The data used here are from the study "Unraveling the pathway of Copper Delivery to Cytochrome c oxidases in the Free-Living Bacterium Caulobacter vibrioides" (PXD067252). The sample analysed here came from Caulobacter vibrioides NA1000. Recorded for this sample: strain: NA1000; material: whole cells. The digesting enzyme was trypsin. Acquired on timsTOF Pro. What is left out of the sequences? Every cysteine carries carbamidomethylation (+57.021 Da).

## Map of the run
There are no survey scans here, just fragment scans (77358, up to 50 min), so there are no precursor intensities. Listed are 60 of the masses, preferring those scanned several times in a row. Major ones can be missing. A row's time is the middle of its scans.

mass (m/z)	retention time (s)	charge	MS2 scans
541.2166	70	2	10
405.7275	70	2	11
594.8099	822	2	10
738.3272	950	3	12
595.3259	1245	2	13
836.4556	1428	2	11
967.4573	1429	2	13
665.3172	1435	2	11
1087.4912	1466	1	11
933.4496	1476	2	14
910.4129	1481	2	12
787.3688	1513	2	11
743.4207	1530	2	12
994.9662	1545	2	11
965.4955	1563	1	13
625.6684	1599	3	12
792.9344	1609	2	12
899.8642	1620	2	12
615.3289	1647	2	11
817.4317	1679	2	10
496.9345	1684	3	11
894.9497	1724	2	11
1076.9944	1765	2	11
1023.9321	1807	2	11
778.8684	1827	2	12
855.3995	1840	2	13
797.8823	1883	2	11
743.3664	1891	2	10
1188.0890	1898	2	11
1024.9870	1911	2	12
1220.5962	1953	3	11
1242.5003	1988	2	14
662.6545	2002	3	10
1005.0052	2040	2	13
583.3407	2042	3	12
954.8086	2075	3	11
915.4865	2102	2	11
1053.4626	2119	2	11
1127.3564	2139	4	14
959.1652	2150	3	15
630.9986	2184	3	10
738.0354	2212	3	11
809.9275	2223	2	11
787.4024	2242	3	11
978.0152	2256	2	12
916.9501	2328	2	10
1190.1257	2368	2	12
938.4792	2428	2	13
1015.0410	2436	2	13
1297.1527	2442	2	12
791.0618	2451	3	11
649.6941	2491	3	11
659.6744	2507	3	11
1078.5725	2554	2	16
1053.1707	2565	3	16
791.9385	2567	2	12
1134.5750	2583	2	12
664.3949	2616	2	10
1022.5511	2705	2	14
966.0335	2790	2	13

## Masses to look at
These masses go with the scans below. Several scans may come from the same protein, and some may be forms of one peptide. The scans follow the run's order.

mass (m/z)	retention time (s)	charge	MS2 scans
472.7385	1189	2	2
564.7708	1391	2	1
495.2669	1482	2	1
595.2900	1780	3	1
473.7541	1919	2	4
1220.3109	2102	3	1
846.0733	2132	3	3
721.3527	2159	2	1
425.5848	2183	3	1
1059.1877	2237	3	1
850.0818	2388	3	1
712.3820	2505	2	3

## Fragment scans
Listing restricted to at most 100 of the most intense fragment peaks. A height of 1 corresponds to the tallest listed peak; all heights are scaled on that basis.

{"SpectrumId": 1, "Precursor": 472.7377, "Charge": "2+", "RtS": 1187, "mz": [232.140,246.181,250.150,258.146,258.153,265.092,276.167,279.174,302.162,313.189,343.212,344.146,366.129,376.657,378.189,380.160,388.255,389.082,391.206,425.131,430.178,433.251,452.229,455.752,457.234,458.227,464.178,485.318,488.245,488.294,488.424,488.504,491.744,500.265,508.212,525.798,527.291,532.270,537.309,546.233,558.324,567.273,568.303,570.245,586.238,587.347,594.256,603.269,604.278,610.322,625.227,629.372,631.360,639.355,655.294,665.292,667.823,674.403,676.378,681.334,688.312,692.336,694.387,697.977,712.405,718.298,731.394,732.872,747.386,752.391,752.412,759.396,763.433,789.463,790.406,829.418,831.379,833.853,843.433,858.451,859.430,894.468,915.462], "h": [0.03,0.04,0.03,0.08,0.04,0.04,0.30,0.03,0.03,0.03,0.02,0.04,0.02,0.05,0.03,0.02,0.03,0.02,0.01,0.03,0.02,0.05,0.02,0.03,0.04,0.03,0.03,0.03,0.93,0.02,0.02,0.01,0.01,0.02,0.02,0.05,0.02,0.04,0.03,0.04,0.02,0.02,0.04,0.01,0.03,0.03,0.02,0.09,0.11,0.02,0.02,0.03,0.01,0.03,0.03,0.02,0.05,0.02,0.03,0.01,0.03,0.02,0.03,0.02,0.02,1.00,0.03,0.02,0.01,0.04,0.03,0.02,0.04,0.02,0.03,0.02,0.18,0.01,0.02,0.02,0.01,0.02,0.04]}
Identified fragments: y(2) = 276.167; y(4) = 488.245; y(5) = 603.269; y(6) = 718.298; y(7) = 831.379; b(4) = 457.234; y(2)-H2O = 258.153; y(5)-NH3 = 586.238; internal IDD = 344.146
Peptide call: LIDDPDTR
How sure: confident
From: Hpt domain-containing protein (CCNA_01278, A0A0H3C6Y4)

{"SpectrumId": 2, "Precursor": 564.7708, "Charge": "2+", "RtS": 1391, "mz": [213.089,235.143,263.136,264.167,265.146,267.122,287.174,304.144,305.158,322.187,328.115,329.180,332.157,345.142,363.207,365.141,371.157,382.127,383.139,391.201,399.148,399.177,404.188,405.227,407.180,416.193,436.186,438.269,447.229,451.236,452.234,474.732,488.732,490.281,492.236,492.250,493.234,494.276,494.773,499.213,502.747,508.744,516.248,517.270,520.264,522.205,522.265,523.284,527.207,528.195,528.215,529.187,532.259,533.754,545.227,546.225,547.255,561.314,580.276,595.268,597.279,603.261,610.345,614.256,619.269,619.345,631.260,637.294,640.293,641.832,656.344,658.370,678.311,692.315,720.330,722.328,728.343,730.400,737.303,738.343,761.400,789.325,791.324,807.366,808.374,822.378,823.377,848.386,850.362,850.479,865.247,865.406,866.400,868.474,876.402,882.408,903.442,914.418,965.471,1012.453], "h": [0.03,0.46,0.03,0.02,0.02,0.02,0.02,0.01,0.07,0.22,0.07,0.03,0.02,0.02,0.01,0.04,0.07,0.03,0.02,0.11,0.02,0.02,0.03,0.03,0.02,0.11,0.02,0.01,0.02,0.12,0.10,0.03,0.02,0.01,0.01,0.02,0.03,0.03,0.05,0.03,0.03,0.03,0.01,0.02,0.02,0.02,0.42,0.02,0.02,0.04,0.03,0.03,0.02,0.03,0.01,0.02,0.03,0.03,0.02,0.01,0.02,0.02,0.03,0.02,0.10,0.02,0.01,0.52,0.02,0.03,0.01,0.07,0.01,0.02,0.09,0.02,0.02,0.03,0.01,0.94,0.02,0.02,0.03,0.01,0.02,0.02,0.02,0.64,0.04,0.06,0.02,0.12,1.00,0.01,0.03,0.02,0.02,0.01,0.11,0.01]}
Identified fragments: y(2) = 322.187; y(3) = 451.236; y(4) = 522.265; y(5) = 637.294; y(6) = 738.343; y(7) = 866.400; y(8) = 965.471; b(2) = 263.136; b(3) = 391.201; b(4) = 492.250; b(6) = 678.311; b(7) = 807.366; y(2)-NH3 = 305.158; y(6)-H2O = 720.330; y(7)-H2O = 848.386; y(8)-NH3^2 = 474.732; a(2) = 235.143; a(3) = 363.207; internal VQT = 329.180; internal QTD = 345.142
Peptide call: YVQTDAEFR
How sure: confident
From: TonB-dependent receptor (CCNA_00214, A0A0H3C421)

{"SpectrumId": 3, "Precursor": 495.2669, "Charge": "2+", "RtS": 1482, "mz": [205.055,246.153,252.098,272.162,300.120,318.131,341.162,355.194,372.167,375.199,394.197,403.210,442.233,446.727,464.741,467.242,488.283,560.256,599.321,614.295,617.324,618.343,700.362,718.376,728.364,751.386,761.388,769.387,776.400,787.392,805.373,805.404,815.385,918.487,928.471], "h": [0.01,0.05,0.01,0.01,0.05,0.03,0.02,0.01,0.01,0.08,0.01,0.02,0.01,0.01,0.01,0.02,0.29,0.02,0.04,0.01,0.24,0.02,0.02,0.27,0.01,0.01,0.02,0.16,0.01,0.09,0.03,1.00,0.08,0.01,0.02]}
Identified fragments: y(2) = 246.153; y(3) = 375.199; y(4) = 488.283; y(5) = 617.324; y(6) = 718.376; y(7) = 805.404; y(7)^2 = 403.210; y(8) = 918.487; b(3) = 272.162; y(5)-H2O = 599.321; y(6)-H2O = 700.362; y(7)-H2O = 787.392; y(7)-H2O^2 = 394.197; b(4)-H2O = 355.194; internal STE-H2O = 300.120; internal STE = 318.131
Peptide call: ALSTELEAR
How sure: confident
From: Hpt domain-containing protein (CCNA_01278, A0A0H3C6Y4)

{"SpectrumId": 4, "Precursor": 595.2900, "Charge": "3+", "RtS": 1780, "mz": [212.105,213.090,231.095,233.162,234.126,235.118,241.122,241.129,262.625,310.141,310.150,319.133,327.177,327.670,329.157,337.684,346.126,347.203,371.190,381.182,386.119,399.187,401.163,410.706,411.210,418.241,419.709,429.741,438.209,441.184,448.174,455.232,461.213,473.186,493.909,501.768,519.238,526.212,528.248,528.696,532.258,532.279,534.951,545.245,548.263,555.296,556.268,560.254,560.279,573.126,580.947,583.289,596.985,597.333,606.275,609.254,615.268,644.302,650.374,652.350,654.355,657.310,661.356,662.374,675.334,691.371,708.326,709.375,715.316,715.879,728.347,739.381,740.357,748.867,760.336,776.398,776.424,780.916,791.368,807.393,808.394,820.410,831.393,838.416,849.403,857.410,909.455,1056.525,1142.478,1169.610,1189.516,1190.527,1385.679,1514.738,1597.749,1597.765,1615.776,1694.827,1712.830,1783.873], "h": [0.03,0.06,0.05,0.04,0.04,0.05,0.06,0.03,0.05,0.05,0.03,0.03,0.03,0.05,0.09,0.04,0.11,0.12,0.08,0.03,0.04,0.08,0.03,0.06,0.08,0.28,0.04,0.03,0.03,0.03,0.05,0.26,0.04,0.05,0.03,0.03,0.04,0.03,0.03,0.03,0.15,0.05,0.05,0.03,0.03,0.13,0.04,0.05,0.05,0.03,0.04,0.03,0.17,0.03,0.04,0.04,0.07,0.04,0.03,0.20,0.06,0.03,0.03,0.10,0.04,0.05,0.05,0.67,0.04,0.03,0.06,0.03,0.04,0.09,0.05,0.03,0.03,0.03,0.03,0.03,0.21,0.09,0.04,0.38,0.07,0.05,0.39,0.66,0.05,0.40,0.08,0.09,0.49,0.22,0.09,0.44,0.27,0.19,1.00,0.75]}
Identified fragments: y(3) = 347.203; y(4) = 418.241; y(5) = 555.296; y(6) = 652.350; y(7) = 709.375; y(8) = 838.416; y(8)^2 = 419.709; y(9) = 909.455; y(9)^2 = 455.232; y(10) = 1056.525; y(11) = 1169.610; y(13) = 1385.679; y(14) = 1514.738; y(15) = 1615.776; y(15)^2 = 808.394; y(16) = 1712.830; b(4) = 399.187; b(6) = 615.268; b(7) = 728.347; y(7)-H2O = 691.371; y(8)-H2O = 820.410; y(8)-H2O^2 = 410.706; y(14)-H2O^2 = 748.867; y(15)-H2O = 1597.765; y(16)-H2O = 1694.827; b(4)-H2O = 381.182; b(8)-H2O = 857.410; a(4) = 371.190; parent = 1783.873; internal PH = 235.118; internal ESE = 346.126; internal PTESEL = 657.310
Peptide call: APTESELFAEGPHAATR
How sure: confident
From: TonB-dependent receptor (CCNA_00214, A0A0H3C421)

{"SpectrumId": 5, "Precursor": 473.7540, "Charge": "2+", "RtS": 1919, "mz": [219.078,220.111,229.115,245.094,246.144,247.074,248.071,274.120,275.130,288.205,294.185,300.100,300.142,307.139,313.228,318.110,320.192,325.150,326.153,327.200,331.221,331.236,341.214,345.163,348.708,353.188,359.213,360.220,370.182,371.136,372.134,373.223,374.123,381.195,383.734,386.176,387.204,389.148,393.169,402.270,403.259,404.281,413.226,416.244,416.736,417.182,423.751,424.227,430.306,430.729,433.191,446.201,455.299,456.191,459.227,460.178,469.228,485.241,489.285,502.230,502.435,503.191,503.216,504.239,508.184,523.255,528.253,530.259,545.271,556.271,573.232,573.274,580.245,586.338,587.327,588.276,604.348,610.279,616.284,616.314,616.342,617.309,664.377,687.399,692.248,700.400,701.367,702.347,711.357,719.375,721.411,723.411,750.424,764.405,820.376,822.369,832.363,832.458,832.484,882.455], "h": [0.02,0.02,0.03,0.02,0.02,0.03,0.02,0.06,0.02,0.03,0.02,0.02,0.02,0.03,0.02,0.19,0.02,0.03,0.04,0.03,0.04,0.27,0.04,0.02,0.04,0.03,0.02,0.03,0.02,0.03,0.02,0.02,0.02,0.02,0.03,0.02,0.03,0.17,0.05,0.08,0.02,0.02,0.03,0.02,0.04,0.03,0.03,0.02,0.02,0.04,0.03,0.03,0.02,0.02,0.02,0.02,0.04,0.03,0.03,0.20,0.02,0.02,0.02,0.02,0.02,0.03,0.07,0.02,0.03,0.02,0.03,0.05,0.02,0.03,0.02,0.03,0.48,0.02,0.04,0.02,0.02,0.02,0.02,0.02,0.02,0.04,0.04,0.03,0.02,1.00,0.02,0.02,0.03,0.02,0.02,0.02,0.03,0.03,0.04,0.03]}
Identified fragments: y(3) = 331.236; y(4) = 402.270; y(6) = 604.348; y(7) = 719.375; y(8) = 832.458; y(8)^2 = 416.736; b(7) = 616.284; y(6)-NH3 = 587.327; y(7)-H2O = 701.367; y(7)-NH3 = 702.347; b(4)-H2O = 325.150; b(5)-H2O = 456.191; b(8)-H2O = 711.357; internal DM-CO = 219.078; internal DM = 247.074; internal MAA = 274.120; internal DMA = 318.110; internal AAIA = 327.200; internal MAAI = 387.204; internal DMAA = 389.148; internal GIDM = 417.182
Peptide call: GGIDMAAIAK
How sure: confident
From: Hpt domain-containing protein (CCNA_01278, A0A0H3C6Y4)

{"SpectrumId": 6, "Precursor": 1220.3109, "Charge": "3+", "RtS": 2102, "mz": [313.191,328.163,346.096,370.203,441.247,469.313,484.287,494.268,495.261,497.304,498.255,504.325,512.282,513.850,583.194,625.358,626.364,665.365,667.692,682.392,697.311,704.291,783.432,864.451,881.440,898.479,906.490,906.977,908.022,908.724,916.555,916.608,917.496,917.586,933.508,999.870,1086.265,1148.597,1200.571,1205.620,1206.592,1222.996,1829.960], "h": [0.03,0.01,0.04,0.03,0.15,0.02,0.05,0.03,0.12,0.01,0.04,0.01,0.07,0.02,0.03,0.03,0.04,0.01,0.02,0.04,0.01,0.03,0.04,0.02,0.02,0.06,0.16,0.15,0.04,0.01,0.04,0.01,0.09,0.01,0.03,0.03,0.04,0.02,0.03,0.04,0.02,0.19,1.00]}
Identified fragments: no ion series assigned
Peptide call: unidentified

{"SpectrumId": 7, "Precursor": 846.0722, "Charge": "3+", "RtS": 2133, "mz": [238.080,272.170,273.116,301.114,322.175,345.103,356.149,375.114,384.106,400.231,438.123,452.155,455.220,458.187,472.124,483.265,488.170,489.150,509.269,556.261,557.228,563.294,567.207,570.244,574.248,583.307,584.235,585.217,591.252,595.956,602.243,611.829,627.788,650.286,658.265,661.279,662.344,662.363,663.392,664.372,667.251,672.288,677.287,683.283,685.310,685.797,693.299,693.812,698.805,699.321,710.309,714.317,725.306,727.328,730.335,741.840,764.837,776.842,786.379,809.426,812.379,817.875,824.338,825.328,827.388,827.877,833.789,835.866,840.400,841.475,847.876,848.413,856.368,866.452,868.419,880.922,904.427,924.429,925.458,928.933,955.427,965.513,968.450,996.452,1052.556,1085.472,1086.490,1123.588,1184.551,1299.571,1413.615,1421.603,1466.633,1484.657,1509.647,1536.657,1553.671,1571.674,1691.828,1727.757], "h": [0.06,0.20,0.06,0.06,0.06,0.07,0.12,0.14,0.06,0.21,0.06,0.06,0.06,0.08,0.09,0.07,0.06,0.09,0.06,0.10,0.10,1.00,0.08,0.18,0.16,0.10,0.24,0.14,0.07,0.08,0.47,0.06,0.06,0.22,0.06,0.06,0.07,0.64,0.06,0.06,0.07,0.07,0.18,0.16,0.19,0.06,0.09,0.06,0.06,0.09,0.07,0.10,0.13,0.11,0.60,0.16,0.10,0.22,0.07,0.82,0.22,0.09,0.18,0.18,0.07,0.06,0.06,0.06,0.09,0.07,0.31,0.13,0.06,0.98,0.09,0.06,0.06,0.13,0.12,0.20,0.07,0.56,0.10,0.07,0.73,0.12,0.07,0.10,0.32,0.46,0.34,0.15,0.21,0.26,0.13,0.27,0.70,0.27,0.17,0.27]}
Identified fragments: no ion series assigned
Peptide call: no peptide assigned
Some peaks fit a peptide that may have been co-isolated: SGNDNLKPEEVDNASVGFVYQPR [z=3] - y(2) = 272.170; y(3) = 400.231; b(5) = 488.170; y(4) = 563.294; y(5) = 662.363; y(6) = 809.426; y(7) = 866.452; y(9) = 1052.556; y(10) = 1123.588

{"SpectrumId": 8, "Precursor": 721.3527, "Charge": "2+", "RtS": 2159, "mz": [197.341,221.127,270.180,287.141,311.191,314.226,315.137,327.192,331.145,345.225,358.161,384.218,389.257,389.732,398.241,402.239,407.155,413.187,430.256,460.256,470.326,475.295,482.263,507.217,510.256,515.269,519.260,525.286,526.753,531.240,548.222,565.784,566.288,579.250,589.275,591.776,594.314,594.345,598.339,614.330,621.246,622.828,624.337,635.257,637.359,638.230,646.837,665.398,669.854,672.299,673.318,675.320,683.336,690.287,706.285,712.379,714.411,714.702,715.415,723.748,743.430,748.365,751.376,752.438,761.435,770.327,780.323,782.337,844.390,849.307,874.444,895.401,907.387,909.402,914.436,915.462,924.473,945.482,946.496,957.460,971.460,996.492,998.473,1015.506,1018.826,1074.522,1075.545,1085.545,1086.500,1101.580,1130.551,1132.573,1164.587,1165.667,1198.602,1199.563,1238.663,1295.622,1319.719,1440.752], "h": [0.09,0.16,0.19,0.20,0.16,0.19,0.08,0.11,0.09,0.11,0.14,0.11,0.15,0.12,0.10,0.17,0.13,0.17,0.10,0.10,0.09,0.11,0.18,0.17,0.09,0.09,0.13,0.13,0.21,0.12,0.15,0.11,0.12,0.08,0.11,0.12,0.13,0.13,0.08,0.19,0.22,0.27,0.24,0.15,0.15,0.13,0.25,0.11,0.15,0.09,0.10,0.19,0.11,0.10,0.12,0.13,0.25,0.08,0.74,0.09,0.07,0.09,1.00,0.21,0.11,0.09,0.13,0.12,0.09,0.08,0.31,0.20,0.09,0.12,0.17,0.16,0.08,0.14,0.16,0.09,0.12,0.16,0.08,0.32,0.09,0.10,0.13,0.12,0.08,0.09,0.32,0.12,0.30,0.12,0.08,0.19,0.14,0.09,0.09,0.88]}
Identified fragments: y(3) = 345.225; y(4) = 402.239; y(7) = 751.376; y(8) = 914.436; y(9) = 971.460; y(10) = 1086.500; y(11) = 1199.563; b(7) = 748.365; y(11)-NH3^2 = 591.776; b(5)-H2O = 510.256; b(6)-H2O = 673.318
Peptide call: LELDGYGYEGGLR
How sure: probable
From: TonB-dependent receptor (CCNA_00214, A0A0H3C421)

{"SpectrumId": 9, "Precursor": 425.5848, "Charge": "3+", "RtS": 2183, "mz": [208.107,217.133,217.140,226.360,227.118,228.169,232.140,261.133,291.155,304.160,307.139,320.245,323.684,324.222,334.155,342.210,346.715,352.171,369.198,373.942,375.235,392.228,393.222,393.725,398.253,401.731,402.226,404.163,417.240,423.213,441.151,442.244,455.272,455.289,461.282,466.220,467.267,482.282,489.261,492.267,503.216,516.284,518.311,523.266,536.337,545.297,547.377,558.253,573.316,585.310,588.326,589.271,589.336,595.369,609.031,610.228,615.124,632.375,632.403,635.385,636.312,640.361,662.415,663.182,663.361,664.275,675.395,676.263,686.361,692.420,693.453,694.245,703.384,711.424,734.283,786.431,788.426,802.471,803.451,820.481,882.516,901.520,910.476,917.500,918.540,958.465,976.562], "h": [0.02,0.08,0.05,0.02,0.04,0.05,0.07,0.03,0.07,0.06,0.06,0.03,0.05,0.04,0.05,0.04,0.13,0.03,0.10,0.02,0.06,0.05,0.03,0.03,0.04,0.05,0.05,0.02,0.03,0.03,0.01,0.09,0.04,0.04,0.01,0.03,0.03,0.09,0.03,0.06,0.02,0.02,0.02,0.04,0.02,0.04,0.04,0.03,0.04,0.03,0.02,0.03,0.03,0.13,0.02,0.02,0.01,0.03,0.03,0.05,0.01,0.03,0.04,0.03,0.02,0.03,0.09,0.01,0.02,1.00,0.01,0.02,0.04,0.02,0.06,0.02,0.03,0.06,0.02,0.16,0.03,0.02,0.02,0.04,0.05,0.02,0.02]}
Identified fragments: y(2) = 232.140; y(3) = 369.198; y(4) = 482.282; y(5) = 595.369; y(6) = 692.420; y(6)^2 = 346.715; y(7) = 820.481; b(4) = 455.272; y(3)-NH3 = 352.171; y(6)-NH3 = 675.395; y(7)-NH3 = 803.451; y(7)-NH3^2 = 402.226; b(2)-H2O = 227.118; b(6)-NH3 = 663.361; a(2) = 217.140; internal PLIHG = 518.311
Peptide call: MLLPQPLIHGR
How sure: confident
From: Sugar fermentation stimulation protein homolog (sfsA, B8H0Z4)

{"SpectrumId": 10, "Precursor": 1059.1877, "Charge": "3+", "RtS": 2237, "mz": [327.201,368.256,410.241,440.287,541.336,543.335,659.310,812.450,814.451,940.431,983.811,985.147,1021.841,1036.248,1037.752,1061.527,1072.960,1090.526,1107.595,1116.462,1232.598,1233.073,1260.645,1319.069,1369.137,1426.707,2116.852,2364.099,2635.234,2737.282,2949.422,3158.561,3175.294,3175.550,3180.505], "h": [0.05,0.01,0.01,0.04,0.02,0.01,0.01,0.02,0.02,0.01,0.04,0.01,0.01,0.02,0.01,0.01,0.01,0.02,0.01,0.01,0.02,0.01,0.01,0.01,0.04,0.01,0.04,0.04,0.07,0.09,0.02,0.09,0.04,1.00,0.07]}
Identified fragments: y(18)^2 = 940.431; y(23) = 2364.099; y(26) = 2635.234; b(3) = 327.201; b(4) = 440.287; b(5) = 541.336; b(8) = 812.450; parent = 3175.550
Peptide call: VQVLTN(deam)GVGQIDASALSPDHQVATDPGEAER
How sure: possible
From: TonB-dependent receptor (CCNA_00214, A0A0H3C421), if the peptide is right

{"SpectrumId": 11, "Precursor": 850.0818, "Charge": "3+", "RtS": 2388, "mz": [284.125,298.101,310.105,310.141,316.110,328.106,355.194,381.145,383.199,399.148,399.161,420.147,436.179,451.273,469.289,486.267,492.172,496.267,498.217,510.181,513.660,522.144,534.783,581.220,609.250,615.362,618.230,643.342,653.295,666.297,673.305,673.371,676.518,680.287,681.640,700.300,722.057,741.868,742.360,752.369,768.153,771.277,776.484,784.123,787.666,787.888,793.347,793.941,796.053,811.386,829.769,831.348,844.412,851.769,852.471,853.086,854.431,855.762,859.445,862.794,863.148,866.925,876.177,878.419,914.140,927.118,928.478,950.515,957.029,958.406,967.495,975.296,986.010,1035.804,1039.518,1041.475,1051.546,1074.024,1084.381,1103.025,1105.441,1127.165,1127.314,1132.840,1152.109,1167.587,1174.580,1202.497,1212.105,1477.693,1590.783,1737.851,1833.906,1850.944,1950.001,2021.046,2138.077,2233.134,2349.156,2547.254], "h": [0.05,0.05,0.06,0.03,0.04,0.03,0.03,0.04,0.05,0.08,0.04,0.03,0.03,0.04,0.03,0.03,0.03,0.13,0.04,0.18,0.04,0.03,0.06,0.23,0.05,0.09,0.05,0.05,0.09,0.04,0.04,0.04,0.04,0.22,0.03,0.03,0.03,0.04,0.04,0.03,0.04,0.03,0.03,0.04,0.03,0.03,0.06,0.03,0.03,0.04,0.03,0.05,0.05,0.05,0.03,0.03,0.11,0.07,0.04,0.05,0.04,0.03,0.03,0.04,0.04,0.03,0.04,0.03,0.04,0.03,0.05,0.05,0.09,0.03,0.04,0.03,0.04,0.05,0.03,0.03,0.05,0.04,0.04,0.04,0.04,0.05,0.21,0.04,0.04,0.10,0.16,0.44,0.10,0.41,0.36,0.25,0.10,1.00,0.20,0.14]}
Identified fragments: y(5) = 615.362; y(8)^2 = 486.267; y(12) = 1477.693; y(13) = 1590.783; y(14) = 1737.851; y(15) = 1850.944; y(16) = 1950.001; y(17) = 2021.046; y(19) = 2233.134; y(20)^2 = 1174.580; b(3) = 316.110; b(8) = 811.386; y(9)-NH3^2 = 534.783; y(15)-NH3 = 1833.906; b(3)-H2O = 298.101; b(5)-H2O = 510.181; b(6)-H2O = 581.220; b(7)-H2O = 680.287; b(11)-H2O = 1167.587; parent-NH3^3 = 844.412; internal ADP = 284.125; internal ADPD = 399.148; internal PDAVLF = 643.342
Peptide call: EADPDAVLFINDYNLENNPTKR
How sure: probable
From: Beta-xylanase (CCNA_03137, A0A0H3CBI1)

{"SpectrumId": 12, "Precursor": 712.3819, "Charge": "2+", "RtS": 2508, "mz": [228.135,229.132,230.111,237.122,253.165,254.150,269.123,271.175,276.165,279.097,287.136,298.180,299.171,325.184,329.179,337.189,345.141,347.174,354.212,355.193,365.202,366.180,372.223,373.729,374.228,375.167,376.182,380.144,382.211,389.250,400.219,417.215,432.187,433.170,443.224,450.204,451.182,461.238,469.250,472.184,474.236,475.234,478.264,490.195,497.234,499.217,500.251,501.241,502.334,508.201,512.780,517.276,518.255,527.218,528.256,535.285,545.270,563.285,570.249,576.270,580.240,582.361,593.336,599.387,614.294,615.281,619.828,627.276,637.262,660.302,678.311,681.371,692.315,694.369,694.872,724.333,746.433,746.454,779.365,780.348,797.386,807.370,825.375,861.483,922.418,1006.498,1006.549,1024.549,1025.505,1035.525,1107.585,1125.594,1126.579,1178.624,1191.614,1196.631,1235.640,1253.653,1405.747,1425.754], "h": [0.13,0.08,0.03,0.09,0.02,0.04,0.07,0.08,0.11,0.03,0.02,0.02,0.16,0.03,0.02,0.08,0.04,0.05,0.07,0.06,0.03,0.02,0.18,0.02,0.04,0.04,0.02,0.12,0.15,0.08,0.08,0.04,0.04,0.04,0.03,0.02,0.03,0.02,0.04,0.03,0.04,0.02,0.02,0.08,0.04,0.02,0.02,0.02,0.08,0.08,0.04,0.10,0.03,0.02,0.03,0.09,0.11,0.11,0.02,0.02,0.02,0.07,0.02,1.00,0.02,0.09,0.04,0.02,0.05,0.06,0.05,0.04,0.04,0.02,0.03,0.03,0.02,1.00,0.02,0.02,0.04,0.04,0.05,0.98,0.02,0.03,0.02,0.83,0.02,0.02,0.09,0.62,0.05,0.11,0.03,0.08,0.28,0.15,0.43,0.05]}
Identified fragments: y(2) = 276.165; y(3) = 389.250; y(4) = 502.334; y(5) = 599.387; y(6) = 746.454; y(6)^2 = 373.729; y(7) = 861.483; y(8) = 1024.549; y(8)^2 = 512.780; y(9) = 1125.594; y(10) = 1196.631; y(11) = 1253.653; b(3) = 228.135; b(4) = 299.171; b(5) = 400.219; b(6) = 563.285; b(7) = 678.311; b(8) = 825.375; b(9) = 922.418; b(10) = 1035.525; y(3)-NH3 = 372.223; y(5)-NH3 = 582.361; y(8)-H2O = 1006.549; y(9)-H2O = 1107.585; y(10)-H2O = 1178.624; y(11)-H2O = 1235.640; b(5)-H2O = 382.211; b(6)-H2O = 545.270; b(7)-H2O = 660.302; b(8)-H2O = 807.370; a(4) = 271.175; a(6) = 535.285; a(8) = 797.386; internal GAT = 230.111; internal YD = 279.097; internal TYD = 380.144; internal ATYD = 451.182
Peptide call: GLGATYDFPLITR
How sure: confident
From: Hpt domain-containing protein (CCNA_01278, A0A0H3C6Y4)

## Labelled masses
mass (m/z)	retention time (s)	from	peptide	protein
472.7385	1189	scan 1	LIDDPDTR	Hpt domain-containing protein (A0A0H3C6Y4)
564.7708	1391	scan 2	YVQTDAEFR	TonB-dependent receptor (A0A0H3C421)
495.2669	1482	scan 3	ALSTELEAR	Hpt domain-containing protein (A0A0H3C6Y4)
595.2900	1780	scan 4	APTESELFAEGPHAATR	TonB-dependent receptor (A0A0H3C421)
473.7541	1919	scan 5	GGIDMAAIAK	Hpt domain-containing protein (A0A0H3C6Y4)
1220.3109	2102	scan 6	unknown	-
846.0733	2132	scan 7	unknown	-
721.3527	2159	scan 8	LELDGYGYEGGLR	TonB-dependent receptor (A0A0H3C421)
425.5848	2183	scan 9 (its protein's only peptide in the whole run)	MLLPQPLIHGR	sfsA (rests on one peptide)
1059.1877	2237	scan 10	VQVLTN(deam)GVGQIDASALSPDHQVATDPGEAER (uncertain)	TonB-dependent receptor (A0A0H3C421), if the peptide is right
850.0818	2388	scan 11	EADPDAVLFINDYNLENNPTKR	Beta-xylanase (A0A0H3CBI1)
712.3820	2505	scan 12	GLGATYDFPLITR	Hpt domain-containing protein (A0A0H3C6Y4)

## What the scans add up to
- Scans 1, 3, 5 and 12: 4 peptides of Hpt domain-containing protein (CCNA_01278, A0A0H3C6Y4). These scans cover residues 24-33, 85-97, 105-112 and 145-153 of its 162 residues.
- Scans 2, 4 and 8: 3 peptides of TonB-dependent receptor (CCNA_00214, A0A0H3C421). These scans cover residues 404-416, 460-476 and 536-544 of its 681 residues. Scan 10 may belong here too.